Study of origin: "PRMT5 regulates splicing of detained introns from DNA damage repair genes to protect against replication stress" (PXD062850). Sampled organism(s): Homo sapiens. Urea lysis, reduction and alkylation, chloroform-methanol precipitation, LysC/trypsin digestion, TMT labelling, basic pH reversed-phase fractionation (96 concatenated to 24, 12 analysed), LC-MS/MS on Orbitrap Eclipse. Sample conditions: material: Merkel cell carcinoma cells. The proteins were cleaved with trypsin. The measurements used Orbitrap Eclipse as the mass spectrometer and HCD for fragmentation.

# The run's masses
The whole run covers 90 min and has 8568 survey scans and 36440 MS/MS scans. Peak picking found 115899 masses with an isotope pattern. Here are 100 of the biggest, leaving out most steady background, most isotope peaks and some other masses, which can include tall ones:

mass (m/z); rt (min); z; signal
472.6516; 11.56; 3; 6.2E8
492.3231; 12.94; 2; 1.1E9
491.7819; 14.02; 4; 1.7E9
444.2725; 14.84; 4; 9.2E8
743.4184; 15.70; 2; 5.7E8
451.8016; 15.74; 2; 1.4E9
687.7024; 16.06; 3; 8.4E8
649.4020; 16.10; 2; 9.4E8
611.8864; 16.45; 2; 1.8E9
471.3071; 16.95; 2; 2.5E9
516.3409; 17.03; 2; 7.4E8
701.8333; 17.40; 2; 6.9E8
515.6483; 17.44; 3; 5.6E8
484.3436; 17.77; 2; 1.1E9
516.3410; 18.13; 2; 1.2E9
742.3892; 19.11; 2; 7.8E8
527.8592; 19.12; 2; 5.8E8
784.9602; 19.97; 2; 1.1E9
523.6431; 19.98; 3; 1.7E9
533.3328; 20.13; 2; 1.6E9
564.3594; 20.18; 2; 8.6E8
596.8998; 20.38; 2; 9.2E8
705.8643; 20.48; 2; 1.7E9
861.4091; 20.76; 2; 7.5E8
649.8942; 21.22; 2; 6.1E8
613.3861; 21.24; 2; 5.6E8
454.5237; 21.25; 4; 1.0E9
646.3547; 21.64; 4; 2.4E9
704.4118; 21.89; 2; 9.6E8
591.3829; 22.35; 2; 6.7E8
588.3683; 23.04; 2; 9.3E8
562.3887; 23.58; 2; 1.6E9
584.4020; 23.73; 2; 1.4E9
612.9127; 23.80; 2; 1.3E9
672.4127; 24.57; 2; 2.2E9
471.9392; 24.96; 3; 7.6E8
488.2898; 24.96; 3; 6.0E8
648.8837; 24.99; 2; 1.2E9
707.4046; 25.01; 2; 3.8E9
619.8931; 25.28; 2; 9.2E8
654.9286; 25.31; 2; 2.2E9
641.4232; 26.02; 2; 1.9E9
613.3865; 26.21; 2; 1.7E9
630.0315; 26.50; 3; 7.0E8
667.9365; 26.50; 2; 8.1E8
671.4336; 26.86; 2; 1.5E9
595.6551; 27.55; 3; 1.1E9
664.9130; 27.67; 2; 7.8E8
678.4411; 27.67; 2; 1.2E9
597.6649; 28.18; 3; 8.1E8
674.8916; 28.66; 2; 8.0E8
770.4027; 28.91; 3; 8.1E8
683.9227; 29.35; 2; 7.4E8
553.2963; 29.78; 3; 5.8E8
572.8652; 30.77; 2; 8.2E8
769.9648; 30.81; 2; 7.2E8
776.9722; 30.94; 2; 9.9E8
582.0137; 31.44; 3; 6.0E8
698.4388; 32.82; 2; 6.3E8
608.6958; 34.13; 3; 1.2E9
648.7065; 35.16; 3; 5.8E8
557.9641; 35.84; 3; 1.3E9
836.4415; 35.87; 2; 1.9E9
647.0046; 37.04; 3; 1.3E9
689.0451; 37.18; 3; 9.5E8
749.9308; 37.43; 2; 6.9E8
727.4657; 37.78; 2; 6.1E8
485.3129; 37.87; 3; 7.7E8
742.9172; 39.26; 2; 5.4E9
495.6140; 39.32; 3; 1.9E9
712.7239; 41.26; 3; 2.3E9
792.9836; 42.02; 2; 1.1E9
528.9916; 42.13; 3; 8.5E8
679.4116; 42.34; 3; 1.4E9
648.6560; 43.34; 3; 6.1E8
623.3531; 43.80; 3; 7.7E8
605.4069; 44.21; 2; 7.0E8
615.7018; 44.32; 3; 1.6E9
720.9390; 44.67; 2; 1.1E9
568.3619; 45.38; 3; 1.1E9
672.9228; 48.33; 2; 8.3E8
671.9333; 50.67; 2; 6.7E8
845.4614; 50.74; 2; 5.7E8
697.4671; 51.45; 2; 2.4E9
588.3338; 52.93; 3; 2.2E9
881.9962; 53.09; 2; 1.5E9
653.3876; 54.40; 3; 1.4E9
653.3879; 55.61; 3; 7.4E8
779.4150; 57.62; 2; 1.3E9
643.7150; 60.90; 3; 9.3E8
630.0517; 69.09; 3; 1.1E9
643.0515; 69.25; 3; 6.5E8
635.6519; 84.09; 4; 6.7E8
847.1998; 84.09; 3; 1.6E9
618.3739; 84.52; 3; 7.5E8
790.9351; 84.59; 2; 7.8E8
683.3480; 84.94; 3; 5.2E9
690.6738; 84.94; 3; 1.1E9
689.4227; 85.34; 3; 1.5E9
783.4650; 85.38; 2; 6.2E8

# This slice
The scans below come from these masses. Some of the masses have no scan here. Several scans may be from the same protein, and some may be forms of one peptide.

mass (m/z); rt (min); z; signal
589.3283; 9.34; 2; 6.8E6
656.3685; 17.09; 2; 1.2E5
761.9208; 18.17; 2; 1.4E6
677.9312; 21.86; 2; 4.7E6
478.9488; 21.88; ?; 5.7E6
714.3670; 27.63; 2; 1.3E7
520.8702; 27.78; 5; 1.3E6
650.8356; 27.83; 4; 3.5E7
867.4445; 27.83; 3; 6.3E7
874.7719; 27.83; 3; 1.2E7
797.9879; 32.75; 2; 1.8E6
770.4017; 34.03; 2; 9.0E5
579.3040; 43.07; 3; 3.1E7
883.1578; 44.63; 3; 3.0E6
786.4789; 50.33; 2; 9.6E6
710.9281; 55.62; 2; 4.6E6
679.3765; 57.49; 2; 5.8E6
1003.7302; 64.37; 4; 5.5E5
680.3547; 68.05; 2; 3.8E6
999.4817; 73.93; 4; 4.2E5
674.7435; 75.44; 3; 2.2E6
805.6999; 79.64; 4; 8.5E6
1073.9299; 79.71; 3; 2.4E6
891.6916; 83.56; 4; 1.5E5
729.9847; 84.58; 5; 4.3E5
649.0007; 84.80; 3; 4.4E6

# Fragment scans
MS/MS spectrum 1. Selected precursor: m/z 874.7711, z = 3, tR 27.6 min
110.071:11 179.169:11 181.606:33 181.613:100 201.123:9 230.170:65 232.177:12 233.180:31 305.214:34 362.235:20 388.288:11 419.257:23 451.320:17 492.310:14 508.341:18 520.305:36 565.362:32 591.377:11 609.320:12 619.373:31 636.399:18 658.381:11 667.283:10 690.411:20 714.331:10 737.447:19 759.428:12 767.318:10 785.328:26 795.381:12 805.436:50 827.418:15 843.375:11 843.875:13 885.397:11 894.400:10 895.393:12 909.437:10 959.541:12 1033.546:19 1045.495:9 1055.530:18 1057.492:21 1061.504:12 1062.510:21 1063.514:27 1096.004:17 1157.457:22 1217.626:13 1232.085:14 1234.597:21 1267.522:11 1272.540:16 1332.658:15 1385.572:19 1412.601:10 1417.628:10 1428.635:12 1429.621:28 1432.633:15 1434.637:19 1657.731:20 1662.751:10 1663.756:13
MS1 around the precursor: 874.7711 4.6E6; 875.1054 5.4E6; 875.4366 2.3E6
Marked peaks: no assignments
Proposed peptides: none found

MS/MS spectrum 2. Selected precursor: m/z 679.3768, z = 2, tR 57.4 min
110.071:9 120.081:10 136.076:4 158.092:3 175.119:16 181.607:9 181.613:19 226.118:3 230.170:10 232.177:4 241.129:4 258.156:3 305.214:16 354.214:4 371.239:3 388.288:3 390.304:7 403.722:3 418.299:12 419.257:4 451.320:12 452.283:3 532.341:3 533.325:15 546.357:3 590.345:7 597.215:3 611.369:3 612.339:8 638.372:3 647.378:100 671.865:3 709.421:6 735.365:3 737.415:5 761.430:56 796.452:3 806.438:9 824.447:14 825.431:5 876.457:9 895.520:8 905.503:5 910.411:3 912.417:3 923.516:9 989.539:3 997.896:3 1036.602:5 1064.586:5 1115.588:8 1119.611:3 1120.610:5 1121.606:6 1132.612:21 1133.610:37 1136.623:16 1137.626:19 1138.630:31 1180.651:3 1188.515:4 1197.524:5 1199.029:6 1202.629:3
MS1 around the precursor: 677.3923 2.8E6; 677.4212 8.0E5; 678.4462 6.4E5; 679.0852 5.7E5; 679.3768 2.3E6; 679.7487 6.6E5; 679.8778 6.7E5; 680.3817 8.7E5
Marked peaks: 175.119 (y1 +R), 825.431 (y7), 418.299 (b1 +[+304.2071]-L), 533.325 (b2 +D), 590.345 (b3 +G), 737.415 (b4 +F), 824.447 (b5 +S), 923.516 (b6 +V), 1036.602 (b7 +L), 158.092 (y1-NH3), 258.156 (y2-CH4SO), 371.239 (y3-CH4SO), 761.430 (y7-CH4SO), 876.457 (y8-CH4SO), 806.438 (b5-H2O), 905.503 (b6-H2O), 390.304 (a1), 709.421 (a4), 796.452 (a5), 895.520 (a6), 647.378 (precursor-CH4SO(2+)), 120.081 (imm F), 305.214 (cleaved tag)
Proposed peptides:
- [+304.2071]-LDGFSVLM[+15.9949]R, 99%
Protein: Hsp70-binding protein 1 (HSPBP1, Q9NZL4)

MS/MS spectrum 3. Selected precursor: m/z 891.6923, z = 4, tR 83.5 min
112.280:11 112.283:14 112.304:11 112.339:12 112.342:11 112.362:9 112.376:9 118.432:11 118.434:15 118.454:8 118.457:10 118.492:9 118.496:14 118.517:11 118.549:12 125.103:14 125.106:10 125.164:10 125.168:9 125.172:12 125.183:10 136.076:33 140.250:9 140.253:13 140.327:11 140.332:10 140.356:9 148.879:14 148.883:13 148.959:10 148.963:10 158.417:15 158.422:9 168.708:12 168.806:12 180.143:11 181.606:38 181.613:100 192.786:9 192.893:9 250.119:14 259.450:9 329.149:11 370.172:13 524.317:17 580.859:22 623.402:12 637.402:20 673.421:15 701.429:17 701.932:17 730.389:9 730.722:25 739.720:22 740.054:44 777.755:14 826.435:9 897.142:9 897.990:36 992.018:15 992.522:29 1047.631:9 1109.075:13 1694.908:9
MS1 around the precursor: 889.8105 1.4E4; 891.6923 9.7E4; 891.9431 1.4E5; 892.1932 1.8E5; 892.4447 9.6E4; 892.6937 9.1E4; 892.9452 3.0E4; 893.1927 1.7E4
Marked peaks: 329.149 (y2 +YF), 1047.631 (b7), 524.317 (b7(2+)), 580.859 (b8(2+) +L), 637.402 (b9(2+) +I), 701.429 (b11(2+) +AG), 897.990 (b14(2+) +YDD), 992.018 (b16(2+) +MG), 1109.075 (b18(2+) +PH), 739.720 (b18(3+)), 826.435 (b20(3+) +IF), 370.172 (int(PSAN)), 136.076 (imm Y), 701.932 (b11(2+) isotope), 740.054 (b18(3+) isotope), 992.522 (b16(2+) isotope)
Proposed peptides:
- [+304.2071]-RPYGVGLLIAGYDDMGPHIFQTC[+57.0215]PSANYF, 90%
Protein: Proteasome subunit alpha type-1 (PSMA1, P25786)

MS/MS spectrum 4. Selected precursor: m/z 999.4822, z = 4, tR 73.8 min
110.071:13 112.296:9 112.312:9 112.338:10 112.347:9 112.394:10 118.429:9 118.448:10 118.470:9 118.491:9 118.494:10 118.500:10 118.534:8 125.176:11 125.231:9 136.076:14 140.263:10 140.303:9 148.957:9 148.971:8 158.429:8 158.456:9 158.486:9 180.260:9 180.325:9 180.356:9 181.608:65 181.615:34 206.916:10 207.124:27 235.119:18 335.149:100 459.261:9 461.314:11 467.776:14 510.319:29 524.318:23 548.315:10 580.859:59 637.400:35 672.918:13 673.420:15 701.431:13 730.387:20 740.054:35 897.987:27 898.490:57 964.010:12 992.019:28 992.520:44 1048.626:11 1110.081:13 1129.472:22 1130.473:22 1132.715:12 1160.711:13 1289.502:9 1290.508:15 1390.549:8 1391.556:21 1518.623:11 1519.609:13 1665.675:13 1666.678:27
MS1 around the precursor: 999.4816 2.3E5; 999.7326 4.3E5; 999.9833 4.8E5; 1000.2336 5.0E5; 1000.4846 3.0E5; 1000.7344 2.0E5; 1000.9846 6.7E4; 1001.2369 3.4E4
Relative to scan 3, this peptide measures about 431.16 Da heavier. Recurring here: that scan's b7(2+), b8(2+), b9(2+), b11(2+), b14(2+) and b16(2+).
Marked peaks: 335.149 (y2 +C[+57.0215]R), 1129.472 (y9), 1289.502 (y10 +C[+57.0215]), 1390.549 (y11 +T), 1665.675 (y13 +FQ), 461.314 (b1 +[+304.2071]-R), 467.776 (b6(2+)), 524.318 (b7(2+) +L), 1160.711 (b8 +L), 580.859 (b8(2+)), 637.400 (b9(2+) +I), 672.918 (b10(2+) +A), 701.431 (b11(2+) +G), 897.987 (b14(2+) +YDD), 992.019 (b16(2+) +MG), 459.261 (b6-NH3(2+)), 1132.715 (a8), 110.071 (imm H), 136.076 (imm Y), 673.420 (b10(2+) isotope), 898.490 (b14(2+) isotope), 992.520 (b16(2+) isotope), 1130.473 (y9 isotope)
Proposed peptides:
- [+304.2071]-RPYGVGLLIAGYDDMGPHIFQTC[+57.0215]PSANYFDC[+57.0215]R, 90%
Protein: Proteasome subunit alpha type-1 (PSMA1, P25786)

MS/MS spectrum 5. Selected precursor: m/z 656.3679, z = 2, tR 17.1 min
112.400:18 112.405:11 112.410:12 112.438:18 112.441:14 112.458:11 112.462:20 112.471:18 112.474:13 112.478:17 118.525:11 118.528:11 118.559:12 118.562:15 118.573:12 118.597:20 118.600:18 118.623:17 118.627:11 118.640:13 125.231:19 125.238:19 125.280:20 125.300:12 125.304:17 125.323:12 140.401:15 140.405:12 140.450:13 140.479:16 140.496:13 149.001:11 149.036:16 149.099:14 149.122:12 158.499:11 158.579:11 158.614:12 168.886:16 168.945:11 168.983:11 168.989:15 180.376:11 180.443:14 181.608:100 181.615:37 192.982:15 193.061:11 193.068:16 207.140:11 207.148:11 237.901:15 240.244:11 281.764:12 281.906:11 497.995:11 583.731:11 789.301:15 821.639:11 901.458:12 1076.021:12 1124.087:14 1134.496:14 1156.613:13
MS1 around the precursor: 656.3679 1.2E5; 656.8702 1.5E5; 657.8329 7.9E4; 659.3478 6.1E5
Marked peaks: no assignments
Proposed peptides: no reliable match

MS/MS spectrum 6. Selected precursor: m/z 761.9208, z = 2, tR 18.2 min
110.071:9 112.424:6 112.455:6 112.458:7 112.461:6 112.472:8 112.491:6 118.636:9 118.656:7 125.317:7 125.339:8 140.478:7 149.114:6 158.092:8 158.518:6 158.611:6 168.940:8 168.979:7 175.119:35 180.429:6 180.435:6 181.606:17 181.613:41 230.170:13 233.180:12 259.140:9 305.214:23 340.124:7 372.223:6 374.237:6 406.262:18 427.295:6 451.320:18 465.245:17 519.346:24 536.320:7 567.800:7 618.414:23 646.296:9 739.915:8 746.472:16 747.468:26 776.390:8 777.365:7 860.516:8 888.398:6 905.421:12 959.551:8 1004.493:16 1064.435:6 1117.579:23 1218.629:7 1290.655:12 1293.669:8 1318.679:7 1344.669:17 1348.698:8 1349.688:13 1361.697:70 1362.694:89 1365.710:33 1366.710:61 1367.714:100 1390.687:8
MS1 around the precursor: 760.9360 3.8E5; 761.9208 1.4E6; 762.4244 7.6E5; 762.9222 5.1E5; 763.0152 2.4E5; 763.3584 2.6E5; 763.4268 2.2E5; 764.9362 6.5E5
Marked peaks: 175.119 (y1 +R), 777.365 (y6), 905.421 (y7 +Q), 1004.493 (y8 +V), 1117.579 (y9 +L), 406.262 (b1 +[+304.2071]-T), 519.346 (b2 +L), 618.414 (b3 +V), 746.472 (b4 +Q), 860.516 (b5 +N), 158.092 (y1-NH3), 259.140 (y2-NH3), 372.223 (y3-NH3), 646.296 (y5-NH3), 888.398 (y7-NH3), 305.214 (cleaved tag)
Proposed peptides:
- [+304.2071]-TLVQNNC[+57.0215]LTR, 99%
Protein: SWI/SNF complex subunit SMARCC1 (SMARCC1, Q92922)

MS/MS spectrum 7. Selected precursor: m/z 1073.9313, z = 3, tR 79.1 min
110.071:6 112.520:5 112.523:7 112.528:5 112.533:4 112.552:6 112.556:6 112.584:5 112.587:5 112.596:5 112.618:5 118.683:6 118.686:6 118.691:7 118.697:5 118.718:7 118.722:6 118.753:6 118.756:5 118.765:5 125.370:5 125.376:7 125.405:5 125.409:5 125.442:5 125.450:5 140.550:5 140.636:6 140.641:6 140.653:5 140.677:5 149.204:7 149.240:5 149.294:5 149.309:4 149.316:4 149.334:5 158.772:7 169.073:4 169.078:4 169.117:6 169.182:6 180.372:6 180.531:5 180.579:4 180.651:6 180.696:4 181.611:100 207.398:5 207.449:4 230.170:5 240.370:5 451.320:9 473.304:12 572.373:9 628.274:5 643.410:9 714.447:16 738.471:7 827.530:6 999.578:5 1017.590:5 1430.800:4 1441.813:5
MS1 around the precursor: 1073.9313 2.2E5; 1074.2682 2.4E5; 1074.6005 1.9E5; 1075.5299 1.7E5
Marked peaks: 451.320 (y1 +K[+304.2071]), 738.471 (y4 +LSS), 473.304 (b2 +[+304.2071]-PA), 572.373 (b3 +V), 643.410 (b4 +A), 714.447 (b5 +A), 827.530 (b6 +L), 999.578 (b8 +GD), 1441.813 (b12), 110.071 (imm H)
Proposed peptides:
- [+304.2071]-PAVAALGDLTDLPTYEHIQTALSSK[+304.2071], 90%
Protein: Mitochondrial-processing peptidase subunit alpha (PMPCA, Q10713)

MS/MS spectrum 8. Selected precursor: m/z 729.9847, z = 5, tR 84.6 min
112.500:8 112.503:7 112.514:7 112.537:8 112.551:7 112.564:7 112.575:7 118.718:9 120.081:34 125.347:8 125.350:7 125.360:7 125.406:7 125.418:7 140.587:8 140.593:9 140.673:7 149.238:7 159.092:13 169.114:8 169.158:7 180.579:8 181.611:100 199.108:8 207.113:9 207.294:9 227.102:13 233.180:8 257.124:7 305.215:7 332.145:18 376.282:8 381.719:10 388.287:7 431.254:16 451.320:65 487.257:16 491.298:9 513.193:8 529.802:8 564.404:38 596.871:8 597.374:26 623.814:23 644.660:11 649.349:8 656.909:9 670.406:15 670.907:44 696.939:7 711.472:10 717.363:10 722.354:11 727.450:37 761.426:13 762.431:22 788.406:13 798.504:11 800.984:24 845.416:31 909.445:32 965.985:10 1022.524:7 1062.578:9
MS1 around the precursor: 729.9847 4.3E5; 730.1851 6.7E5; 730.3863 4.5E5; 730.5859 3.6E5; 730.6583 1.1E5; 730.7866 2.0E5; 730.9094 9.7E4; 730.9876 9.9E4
Marked peaks: 451.320 (y1 +K[+304.2071]), 564.404 (y2 +L), 711.472 (y3 +F), 798.504 (y4 +S), 761.426 (b4), 487.257 (b6(2+) +PD), 623.814 (b8(2+) +LC[+57.0215]), 845.416 (b12(2+)), 909.445 (b13(2+) +Q), 965.985 (b14(2+) +L), 1022.524 (b15(2+) +L), 722.354 (b10-H2O(2+)), 120.081 (imm F), 305.215 (cleaved tag)
Proposed peptides:
- [+304.2071]-TAFHPDLC[+57.0215]SQLDQLLQQQSGEFSFLK[+304.2071], 90%
Protein: Chromatin assembly factor 1 subunit A (CHAF1A, Q13111)

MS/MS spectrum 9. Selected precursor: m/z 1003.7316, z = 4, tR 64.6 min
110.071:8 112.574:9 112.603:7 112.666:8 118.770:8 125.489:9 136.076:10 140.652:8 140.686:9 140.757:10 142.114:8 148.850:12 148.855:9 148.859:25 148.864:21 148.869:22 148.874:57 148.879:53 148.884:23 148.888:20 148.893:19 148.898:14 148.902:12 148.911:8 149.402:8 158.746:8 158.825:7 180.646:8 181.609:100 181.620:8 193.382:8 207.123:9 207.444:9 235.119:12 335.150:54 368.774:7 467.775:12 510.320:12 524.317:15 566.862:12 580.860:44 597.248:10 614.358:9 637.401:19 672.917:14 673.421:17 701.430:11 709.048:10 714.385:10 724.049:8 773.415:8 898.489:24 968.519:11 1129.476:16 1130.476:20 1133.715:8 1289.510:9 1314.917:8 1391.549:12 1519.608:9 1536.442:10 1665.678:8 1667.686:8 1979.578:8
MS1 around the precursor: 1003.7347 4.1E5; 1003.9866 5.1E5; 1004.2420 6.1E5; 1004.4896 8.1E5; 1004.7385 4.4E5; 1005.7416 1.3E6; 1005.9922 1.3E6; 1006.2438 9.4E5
Marked peaks: 335.150 (y2 +C[+57.0215]R), 597.248 (y4 +FD), 1129.476 (y9), 1289.510 (y10 +C[+57.0215]), 1665.678 (y13 +FQT), 467.775 (b6(2+)), 524.317 (b7(2+) +L), 580.860 (b8(2+) +L), 637.401 (b9(2+) +I), 672.917 (b10(2+) +A), 701.430 (b11(2+) +G), 110.071 (imm H), 136.076 (imm Y), 673.421 (b10(2+) isotope), 1130.476 (y9 isotope)
Proposed peptides:
- [+304.2071]-RPYGVGLLIAGYDDM[+15.9949]GPHIFQTC[+57.0215]PSANYFDC[+57.0215]R isolated at M+1, 90%
Protein: Proteasome subunit alpha type-1 (PSMA1, P25786)

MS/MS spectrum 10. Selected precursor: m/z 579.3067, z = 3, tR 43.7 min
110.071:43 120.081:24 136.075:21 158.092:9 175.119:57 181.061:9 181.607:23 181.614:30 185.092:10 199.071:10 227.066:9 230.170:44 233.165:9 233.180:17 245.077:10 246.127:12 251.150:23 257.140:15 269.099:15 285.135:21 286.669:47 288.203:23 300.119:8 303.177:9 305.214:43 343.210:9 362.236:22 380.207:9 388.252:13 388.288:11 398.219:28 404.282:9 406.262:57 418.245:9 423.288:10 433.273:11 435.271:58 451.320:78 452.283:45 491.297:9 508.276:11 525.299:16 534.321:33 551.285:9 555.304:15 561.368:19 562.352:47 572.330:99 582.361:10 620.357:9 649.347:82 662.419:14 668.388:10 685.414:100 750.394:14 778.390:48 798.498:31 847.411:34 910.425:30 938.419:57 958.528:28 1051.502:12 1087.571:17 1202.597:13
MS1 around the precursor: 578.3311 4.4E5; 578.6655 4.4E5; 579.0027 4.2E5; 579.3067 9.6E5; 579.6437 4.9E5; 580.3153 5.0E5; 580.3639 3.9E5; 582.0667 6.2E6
Marked peaks: 175.119 (y1 +R), 288.203 (y2 +L), 435.271 (y3 +F), 572.330 (y4 +H), 286.669 (y4(2+)), 685.414 (y5 +L), 343.210 (y5(2+)), 798.498 (y6 +I), 958.528 (y7 +C[+57.0215]), 1087.571 (y8 +E), 1202.597 (y9 +D), 406.262 (b1 +[+304.2071]-T), 534.321 (b2 +Q), 649.347 (b3 +D), 778.390 (b4 +E), 938.419 (b5 +C[+57.0215]), 1051.502 (b6 +I), 158.092 (y1-NH3), 418.245 (y3-NH3), 555.304 (y4-NH3), 668.388 (y5-NH3), 750.394 (a4), 910.425 (a5), 227.066 (int(DE-H2O)), 245.077 (int(DE)), 251.150 (int(LH)), 257.140 (int(HF-CO)), 285.135 (int(HF)), 398.219 (int(LHF)), 110.071 (imm H), 120.081 (imm F), 305.214 (cleaved tag)
Proposed peptides:
- [+304.2071]-TQDEC[+57.0215]ILHFLR, 99%
Protein: SWI/SNF complex subunit SMARCC1 (SMARCC1, Q92922) (or a close relative)

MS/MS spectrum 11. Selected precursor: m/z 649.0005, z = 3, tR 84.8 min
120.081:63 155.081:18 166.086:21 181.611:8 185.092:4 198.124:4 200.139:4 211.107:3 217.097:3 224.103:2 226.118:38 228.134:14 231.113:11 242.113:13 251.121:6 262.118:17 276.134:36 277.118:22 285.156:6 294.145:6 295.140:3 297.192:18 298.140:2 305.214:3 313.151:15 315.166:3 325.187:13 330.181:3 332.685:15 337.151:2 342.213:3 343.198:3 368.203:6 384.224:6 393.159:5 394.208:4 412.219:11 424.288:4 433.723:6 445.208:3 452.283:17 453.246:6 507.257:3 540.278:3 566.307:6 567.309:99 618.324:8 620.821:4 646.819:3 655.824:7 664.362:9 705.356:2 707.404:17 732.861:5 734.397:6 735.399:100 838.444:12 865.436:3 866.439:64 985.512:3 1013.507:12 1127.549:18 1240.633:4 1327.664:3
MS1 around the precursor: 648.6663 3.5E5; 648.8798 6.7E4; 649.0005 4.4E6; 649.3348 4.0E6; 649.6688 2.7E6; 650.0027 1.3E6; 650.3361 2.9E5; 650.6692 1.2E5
Marked peaks: 166.086 (y1 +F), 294.145 (y2 +Q), 618.324 (y6), 705.356 (y7 +S), 452.283 (b1 +[+304.2071]-F), 567.309 (b2 +D), 664.362 (b3 +P), 735.399 (b4 +A), 866.439 (b5 +M), 1013.507 (b6 +F), 1127.549 (b7 +N), 1240.633 (b8 +I), 1327.664 (b9 +S), 276.134 (y2-H2O), 277.118 (y2-NH3), 424.288 (a1), 707.404 (a4), 838.444 (a5), 985.512 (a6), 155.081 (int(PG)), 185.092 (int(SP)), 200.139 (int(NI-CO)), 224.103 (int(SPG-H2O)), 226.118 (int(PGA)), 228.134 (int(NI)), 242.113 (int(SPG)), 262.118 (int(FN)), 313.151 (int(SPGA)), 315.166 (int(NIS)), 325.187 (int(PGAV)), 393.159 (int(MFN)), 412.219 (int(NISP)), 453.246 (int(PGAVQ)), 120.081 (imm F), 305.214 (cleaved tag)
Proposed peptides:
- [+304.2071]-FDPAMFNISPGAVQF, 99%
Protein: NudC domain-containing protein 3 (NUDCD3, Q8IVD9)

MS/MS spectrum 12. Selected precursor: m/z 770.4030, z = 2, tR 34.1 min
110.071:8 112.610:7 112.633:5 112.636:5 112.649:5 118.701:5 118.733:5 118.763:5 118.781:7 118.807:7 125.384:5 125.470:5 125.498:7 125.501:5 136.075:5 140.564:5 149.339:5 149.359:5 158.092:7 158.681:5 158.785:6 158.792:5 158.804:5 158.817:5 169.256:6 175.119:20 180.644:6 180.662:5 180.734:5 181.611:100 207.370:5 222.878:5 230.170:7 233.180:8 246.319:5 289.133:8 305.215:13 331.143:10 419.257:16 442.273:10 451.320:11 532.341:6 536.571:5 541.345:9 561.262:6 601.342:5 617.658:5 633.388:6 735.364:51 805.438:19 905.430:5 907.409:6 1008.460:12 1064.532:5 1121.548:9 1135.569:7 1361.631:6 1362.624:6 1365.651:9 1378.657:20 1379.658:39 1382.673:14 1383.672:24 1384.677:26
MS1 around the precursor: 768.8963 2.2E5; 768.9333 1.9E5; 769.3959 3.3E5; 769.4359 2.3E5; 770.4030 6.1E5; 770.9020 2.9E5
Marked peaks: 175.119 (y1 +R), 735.364 (y6), 907.409 (y8 +GD), 1008.460 (y9 +T), 1121.548 (y10 +L), 419.257 (b1 +[+304.2071]-N), 532.341 (b2 +L), 633.388 (b3 +T), 805.438 (b5 +GD), 1064.532 (b7 +VC[+57.0215]), 1135.569 (b8 +A), 158.092 (y1-NH3), 289.133 (y2-NH3), 331.143 (int(VC[+57.0215]A)), 305.215 (cleaved tag)
Proposed peptides:
- [+304.2071]-NLTGDVC[+57.0215]AVMR, 99%
Protein: SWI/SNF complex subunit SMARCC1 (SMARCC1, Q92922)

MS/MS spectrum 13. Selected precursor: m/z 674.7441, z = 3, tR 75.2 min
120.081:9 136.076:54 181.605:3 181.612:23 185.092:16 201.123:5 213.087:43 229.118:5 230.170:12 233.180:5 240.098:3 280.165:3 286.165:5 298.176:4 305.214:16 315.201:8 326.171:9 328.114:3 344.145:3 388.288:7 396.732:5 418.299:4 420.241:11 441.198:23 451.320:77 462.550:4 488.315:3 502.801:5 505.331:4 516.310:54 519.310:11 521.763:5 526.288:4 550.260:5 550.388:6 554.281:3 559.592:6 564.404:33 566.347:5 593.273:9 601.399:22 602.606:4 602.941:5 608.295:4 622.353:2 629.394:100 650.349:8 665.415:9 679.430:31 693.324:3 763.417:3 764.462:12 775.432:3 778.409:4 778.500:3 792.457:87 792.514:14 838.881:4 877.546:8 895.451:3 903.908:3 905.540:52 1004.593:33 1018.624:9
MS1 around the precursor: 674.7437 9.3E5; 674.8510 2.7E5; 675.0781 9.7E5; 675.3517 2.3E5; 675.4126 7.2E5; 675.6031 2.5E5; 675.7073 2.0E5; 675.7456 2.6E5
Marked peaks: 451.320 (y1 +K[+304.2071]), 564.404 (y2 +L), 679.430 (y3 +D), 792.514 (y4 +I), 1004.593 (y6 +PD), 502.801 (y6(2+)), 516.310 (b2 +[+304.2071]-PN), 629.394 (b3 +I), 792.457 (b4 +Y), 905.540 (b5 +L), 1018.624 (b6 +I), 775.432 (b4-NH3), 488.315 (a2), 601.399 (a3), 764.462 (a4), 877.546 (a5), 185.092 (int(PD-CO)), 201.123 (int(DI-CO)), 213.087 (int(PD)), 229.118 (int(DI)), 326.171 (int(IPD)), 344.145 (int(DID)), 441.198 (int(PDID)), 554.281 (int(PDIDL)), 136.076 (imm Y), 305.214 (cleaved tag)
Proposed peptides:
- [+304.2071]-PNIYLIPDIDLK[+304.2071], 99%
Protein: SWI/SNF complex subunit SMARCC1 (SMARCC1, Q92922)

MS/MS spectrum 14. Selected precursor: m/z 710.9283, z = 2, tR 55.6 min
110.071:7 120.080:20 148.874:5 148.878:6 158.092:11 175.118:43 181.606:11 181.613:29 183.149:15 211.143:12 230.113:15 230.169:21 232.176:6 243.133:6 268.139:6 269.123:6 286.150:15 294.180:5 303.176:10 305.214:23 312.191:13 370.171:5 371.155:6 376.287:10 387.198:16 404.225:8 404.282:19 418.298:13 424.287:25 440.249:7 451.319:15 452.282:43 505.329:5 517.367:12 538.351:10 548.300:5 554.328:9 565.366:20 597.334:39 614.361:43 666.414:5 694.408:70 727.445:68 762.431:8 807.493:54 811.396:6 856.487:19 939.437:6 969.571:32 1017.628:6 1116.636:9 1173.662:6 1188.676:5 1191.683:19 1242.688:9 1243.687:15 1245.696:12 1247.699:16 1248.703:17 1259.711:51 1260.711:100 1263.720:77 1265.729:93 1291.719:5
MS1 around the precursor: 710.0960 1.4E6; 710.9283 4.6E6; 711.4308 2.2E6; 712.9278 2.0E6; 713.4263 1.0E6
Marked peaks: 175.118 (y1 +R), 303.176 (y2 +Q), 404.225 (y3 +T), 614.361 (y5 +PL), 727.445 (y6 +L), 856.487 (y7 +E), 969.571 (y8 +I), 452.282 (b1 +[+304.2071]-F), 565.366 (b2 +I), 694.408 (b3 +E), 807.493 (b4 +L), 1017.628 (b6 +PL), 158.092 (y1-NH3), 286.150 (y2-NH3), 387.198 (y3-NH3), 597.334 (y5-NH3), 424.287 (a1), 666.414 (a3), 183.149 (int(LP-CO)), 211.143 (int(LP)), 230.113 (int(TQ)), 243.133 (int(IE)), 294.180 (int(PLT-H2O)), 312.191 (int(PLT)), 440.249 (int(PLTQ)), 120.080 (imm F), 305.214 (cleaved tag)
Proposed peptides:
- [+304.2071]-FIELPLTQR, 99%
Protein: rRNA N(6)-adenosine-methyltransferase ZCCHC4 (ZCCHC4, Q9H5U6)

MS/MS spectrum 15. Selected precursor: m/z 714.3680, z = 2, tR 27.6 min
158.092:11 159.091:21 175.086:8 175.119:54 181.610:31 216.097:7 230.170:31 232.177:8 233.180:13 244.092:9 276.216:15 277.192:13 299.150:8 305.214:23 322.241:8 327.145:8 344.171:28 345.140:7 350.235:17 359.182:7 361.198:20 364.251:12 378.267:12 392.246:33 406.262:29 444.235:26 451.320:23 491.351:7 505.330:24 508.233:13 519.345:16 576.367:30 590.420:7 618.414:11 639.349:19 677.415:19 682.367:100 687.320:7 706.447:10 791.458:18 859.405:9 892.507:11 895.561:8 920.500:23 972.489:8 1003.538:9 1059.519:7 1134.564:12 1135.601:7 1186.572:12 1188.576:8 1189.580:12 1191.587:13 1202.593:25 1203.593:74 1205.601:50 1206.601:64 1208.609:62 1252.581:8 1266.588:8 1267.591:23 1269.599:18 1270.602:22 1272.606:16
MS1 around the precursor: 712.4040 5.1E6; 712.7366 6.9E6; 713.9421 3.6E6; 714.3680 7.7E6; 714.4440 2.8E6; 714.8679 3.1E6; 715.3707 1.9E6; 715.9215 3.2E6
Marked peaks: 175.119 (y1 +R), 361.198 (y2 +W), 508.233 (y3 +M[+15.9949]), 392.246 (b1 +[+304.2071]-S), 505.330 (b2 +L), 576.367 (b3 +A), 677.415 (b4 +T), 791.458 (b5 +N), 920.500 (b6 +E), 158.092 (y1-NH3), 344.171 (y2-NH3), 444.235 (y3-CH4SO), 687.320 (y5-CH4SO), 859.405 (y7-CH4SO), 972.489 (y8-CH4SO), 1003.538 (b7-CH4SO), 364.251 (a1), 892.507 (a6), 682.367 (precursor-CH4SO(2+)), 345.140 (int(TNE)), 159.091 (imm W), 305.214 (cleaved tag)
Proposed peptides:
- [+304.2071]-SLATNEM[+15.9949]WR, 99%
Protein: Single-stranded DNA-binding protein, mitochondrial (SSBP1, Q04837)

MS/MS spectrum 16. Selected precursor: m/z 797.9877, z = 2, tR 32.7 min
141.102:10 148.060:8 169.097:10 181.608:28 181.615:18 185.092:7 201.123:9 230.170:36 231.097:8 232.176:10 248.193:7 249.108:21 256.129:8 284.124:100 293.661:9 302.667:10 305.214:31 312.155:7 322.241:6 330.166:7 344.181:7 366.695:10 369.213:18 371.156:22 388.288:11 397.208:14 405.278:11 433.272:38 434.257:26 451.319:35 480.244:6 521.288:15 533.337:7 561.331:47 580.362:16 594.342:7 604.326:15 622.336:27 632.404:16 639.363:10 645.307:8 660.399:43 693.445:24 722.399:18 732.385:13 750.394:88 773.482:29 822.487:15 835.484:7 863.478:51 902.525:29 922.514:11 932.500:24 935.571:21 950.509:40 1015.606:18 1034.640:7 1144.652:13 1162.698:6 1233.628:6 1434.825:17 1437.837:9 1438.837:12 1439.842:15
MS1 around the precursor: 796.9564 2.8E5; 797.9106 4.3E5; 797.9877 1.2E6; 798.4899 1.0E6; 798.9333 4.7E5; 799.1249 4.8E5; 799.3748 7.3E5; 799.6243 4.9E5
Marked peaks: 451.319 (y1 +K[+304.2071]), 580.362 (y2 +E), 693.445 (y3 +L), 822.487 (y4 +E), 935.571 (y5 +L), 1034.640 (y6 +V), 1162.698 (y7 +Q), 433.272 (b1 +[+304.2071]-Q), 561.331 (b2 +Q), 660.399 (b3 +V), 773.482 (b4 +L), 902.525 (b5 +E), 1015.606 (b6 +L), 1144.652 (b7 +E), 405.278 (a1), 533.337 (a2), 632.404 (a3), 305.214 (cleaved tag)
Proposed peptides:
- [+304.2071]-QQVLELEK[+304.2071], 99%
Protein: Homeobox protein Hox-B4 (HOXB4, P17483) (or a close relative)

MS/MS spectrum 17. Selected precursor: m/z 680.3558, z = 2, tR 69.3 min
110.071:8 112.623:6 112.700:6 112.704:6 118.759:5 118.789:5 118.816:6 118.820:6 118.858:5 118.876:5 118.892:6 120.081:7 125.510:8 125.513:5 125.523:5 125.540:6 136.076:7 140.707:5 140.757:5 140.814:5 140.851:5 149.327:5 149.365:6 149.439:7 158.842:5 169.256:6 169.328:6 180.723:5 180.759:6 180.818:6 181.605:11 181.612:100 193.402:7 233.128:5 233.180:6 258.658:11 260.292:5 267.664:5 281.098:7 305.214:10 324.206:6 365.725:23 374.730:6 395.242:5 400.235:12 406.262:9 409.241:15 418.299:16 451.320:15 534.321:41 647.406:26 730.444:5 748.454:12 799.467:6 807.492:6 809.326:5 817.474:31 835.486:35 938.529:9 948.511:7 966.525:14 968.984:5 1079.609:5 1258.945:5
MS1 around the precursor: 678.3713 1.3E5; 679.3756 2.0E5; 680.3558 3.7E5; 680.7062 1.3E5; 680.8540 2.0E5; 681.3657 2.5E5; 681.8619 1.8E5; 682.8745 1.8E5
Marked peaks: 281.098 (y2 +MM), 406.262 (b1 +[+304.2071]-T), 534.321 (b2 +Q), 647.406 (b3 +L), 748.454 (b4 +T), 835.486 (b5 +S), 966.525 (b6 +M), 1079.609 (b7 +L), 730.444 (b4-H2O), 817.474 (b5-H2O), 948.511 (b6-H2O), 807.492 (a5), 938.529 (a6), 305.214 (cleaved tag)
Proposed peptides:
- [+304.2071]-TQLTSMLMM, 99%
Protein: Mitochondrial-processing peptidase subunit alpha (PMPCA, Q10713)

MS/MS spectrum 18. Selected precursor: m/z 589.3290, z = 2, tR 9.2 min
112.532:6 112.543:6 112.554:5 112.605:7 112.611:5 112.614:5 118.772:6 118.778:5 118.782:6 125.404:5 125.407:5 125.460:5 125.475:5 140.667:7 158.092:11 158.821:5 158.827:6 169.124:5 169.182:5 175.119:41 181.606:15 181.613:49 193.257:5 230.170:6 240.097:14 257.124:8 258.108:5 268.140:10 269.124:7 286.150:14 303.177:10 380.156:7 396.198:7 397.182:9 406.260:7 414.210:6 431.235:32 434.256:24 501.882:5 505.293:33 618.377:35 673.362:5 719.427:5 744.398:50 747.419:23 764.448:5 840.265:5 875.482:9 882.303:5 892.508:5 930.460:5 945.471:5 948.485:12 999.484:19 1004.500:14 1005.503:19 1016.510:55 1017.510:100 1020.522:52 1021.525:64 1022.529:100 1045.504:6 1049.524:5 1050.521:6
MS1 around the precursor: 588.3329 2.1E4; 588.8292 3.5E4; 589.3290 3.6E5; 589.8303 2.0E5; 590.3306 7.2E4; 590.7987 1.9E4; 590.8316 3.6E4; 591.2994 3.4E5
Marked peaks: 175.119 (y1 +R), 303.177 (y2 +Q), 431.235 (y3 +Q), 673.362 (y5 +LE), 744.398 (y6 +A), 434.256 (b1 +[+304.2071]-E), 505.293 (b2 +A), 618.377 (b3 +L), 747.419 (b4 +E), 875.482 (b5 +Q), 158.092 (y1-NH3), 286.150 (y2-NH3), 414.210 (y3-NH3), 406.260 (a1), 719.427 (a4)
Proposed peptides:
- [+304.2071]-EALEQQR, 99%
Protein: SWI/SNF complex subunit SMARCC1 (SMARCC1, Q92922) (or a close relative)

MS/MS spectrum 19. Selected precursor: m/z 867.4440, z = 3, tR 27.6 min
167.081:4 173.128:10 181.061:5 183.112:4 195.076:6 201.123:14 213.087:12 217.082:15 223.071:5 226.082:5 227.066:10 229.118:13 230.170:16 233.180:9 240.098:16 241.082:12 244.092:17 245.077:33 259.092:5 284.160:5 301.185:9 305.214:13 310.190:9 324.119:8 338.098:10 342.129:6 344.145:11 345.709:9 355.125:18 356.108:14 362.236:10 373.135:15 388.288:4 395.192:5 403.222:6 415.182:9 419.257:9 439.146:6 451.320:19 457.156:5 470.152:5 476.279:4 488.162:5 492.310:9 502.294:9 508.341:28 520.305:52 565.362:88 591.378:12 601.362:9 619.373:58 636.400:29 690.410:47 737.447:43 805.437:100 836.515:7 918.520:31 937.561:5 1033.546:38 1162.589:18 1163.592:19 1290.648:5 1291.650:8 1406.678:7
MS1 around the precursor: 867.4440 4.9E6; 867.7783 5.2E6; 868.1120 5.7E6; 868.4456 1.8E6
Marked peaks: 451.320 (y1 +K[+304.2071]), 508.341 (y2 +G), 565.362 (y3 +G), 636.400 (y4 +A), 737.447 (y5 +T), 836.515 (y6 +V), 937.561 (y7 +T), 362.236 (b1 +[+304.2071]-G), 419.257 (b2 +G), 520.305 (b3 +T), 619.373 (b4 +V), 690.410 (b5 +A), 805.437 (b6 +D), 918.520 (b7 +L), 1033.546 (b8 +D), 1162.589 (b9 +E), 1290.648 (b10 +Q), 310.190 (y4-NH3(2+)), 502.294 (b3-H2O), 601.362 (b4-H2O), 492.310 (a3), 591.378 (a4), 173.128 (int(TV-CO)), 183.112 (int(TV-H2O)), 201.123 (int(TV)), 217.082 (int(DE-CO)), 227.066 (int(DE-H2O)), 229.118 (int(DL)), 241.082 (int(EE-H2O)), 244.092 (int(QD)), 245.077 (int(DE)), 259.092 (int(EE)), 344.145 (int(DLD)), 355.125 (int(DEQ-H2O)), 373.135 (int(DEQ)), 415.182 (int(ADLD)), 488.162 (int(DEQD)), 305.214 (cleaved tag), 1163.592 (b9 isotope), 1291.650 (b10 isotope)
Proposed peptides:
- [+304.2071]-GGTVADLDEQDEETVTAGGK[+304.2071], 99%
Protein: SWI/SNF complex subunit SMARCC1 (SMARCC1, Q92922)

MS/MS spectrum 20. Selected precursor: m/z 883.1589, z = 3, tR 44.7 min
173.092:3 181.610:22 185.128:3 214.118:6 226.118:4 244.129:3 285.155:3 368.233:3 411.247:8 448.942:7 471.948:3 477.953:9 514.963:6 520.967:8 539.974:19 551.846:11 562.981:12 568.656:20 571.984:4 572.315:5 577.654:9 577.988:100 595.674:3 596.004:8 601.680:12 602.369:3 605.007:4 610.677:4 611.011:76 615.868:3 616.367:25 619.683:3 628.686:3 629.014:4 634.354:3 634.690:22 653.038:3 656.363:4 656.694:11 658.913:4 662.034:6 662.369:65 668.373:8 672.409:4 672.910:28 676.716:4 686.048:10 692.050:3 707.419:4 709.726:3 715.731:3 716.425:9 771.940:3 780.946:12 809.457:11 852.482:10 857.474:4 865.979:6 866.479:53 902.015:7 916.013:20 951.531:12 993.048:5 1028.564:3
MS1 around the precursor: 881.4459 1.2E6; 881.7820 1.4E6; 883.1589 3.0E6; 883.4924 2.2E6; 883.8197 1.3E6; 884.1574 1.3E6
Marked peaks: 551.846 (b4(2+)), 616.367 (b5(2+) +E), 672.910 (b6(2+) +I), 716.425 (b7(2+) +S), 780.946 (b8(2+) +E), 809.457 (b9(2+) +G), 866.479 (b10(2+) +N), 916.013 (b11(2+) +V), 951.531 (b12(2+) +A), 707.419 (b7-H2O(2+)), 771.940 (b8-H2O(2+)), 857.474 (b10-H2O(2+)), 993.048 (b13-H2O(2+)), 1028.564 (b14-H2O(2+)), 214.118 (int(AAA)), 226.118 (int(ATA-H2O)), 244.129 (int(ATA)), 285.155 (int(NVA))
Proposed peptides:
- [+304.2071]-K[+304.2071]VEHEISEGNVATAAAAALAS, 90%
Protein: SWI/SNF complex subunit SMARCC1 (SMARCC1, Q92922)

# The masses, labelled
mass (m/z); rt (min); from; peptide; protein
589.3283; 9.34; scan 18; [+304.2071]-EALEQQR; SMARCC1 (or a close relative)
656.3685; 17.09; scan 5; unlabelled; -
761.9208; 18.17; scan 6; [+304.2071]-TLVQNNC[+57.0215]LTR; SMARCC1
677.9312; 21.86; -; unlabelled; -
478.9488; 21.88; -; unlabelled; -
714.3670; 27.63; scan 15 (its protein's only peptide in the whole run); [+304.2071]-SLATNEM[+15.9949]WR; SSBP1 (rests on one peptide)
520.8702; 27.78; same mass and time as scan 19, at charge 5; [+304.2071]-GGTVADLDEQDEETVTAGGK[+304.2071]; SMARCC1
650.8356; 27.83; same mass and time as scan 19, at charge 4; [+304.2071]-GGTVADLDEQDEETVTAGGK[+304.2071]; SMARCC1
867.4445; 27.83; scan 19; [+304.2071]-GGTVADLDEQDEETVTAGGK[+304.2071]; SMARCC1
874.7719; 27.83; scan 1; unlabelled; -
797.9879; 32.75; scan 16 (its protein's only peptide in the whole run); [+304.2071]-QQVLELEK[+304.2071]; HOXB4 (or a close relative) (rests on one peptide)
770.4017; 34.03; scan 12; [+304.2071]-NLTGDVC[+57.0215]AVMR; SMARCC1
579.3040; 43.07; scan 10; [+304.2071]-TQDEC[+57.0215]ILHFLR; SMARCC1 (or a close relative)
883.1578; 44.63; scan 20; [+304.2071]-K[+304.2071]VEHEISEGNVATAAAAALAS; SMARCC1
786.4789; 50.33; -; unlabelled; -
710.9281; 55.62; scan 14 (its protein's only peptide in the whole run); [+304.2071]-FIELPLTQR; ZCCHC4 (rests on one peptide)
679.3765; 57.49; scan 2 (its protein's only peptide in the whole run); [+304.2071]-LDGFSVLM[+15.9949]R; HSPBP1 (rests on one peptide)
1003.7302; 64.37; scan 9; [+304.2071]-RPYGVGLLIAGYDDM[+15.9949]GPHIFQTC[+57.0215]PSANYFDC[+57.0215]R isolated at M+1; PSMA1
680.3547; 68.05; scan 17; [+304.2071]-TQLTSMLMM; PMPCA
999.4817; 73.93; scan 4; [+304.2071]-RPYGVGLLIAGYDDMGPHIFQTC[+57.0215]PSANYFDC[+57.0215]R; PSMA1
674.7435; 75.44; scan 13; [+304.2071]-PNIYLIPDIDLK[+304.2071]; SMARCC1
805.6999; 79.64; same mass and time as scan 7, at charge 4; [+304.2071]-PAVAALGDLTDLPTYEHIQTALSSK[+304.2071]; PMPCA
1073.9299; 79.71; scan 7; [+304.2071]-PAVAALGDLTDLPTYEHIQTALSSK[+304.2071]; PMPCA
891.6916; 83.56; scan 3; [+304.2071]-RPYGVGLLIAGYDDMGPHIFQTC[+57.0215]PSANYF; PSMA1
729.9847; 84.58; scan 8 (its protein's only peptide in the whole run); [+304.2071]-TAFHPDLC[+57.0215]SQLDQLLQQQSGEFSFLK[+304.2071]; CHAF1A (rests on one peptide)
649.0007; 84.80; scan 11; [+304.2071]-FDPAMFNISPGAVQF; NUDCD3

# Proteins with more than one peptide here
- Scans 3, 4 and 9: 2 peptides of Proteasome subunit alpha type-1 (PSMA1, P25786). These scans cover residues 126-157 of its 263 residues.
- Scans 6, 10, 12, 13, 18, 19 and 20: 7 peptides of SWI/SNF complex subunit SMARCC1 (SMARCC1, Q92922). These scans cover residues 158-179, 402-421, 514-524, 653-663, 856-876 and 926-932 of its 1105 residues. 2 of the peptides could also come from a close relative.
- Scans 7 and 17: 2 peptides of Mitochondrial-processing peptidase subunit alpha (PMPCA, Q10713). These scans cover residues 429-437 and 489-513 of its 525 residues.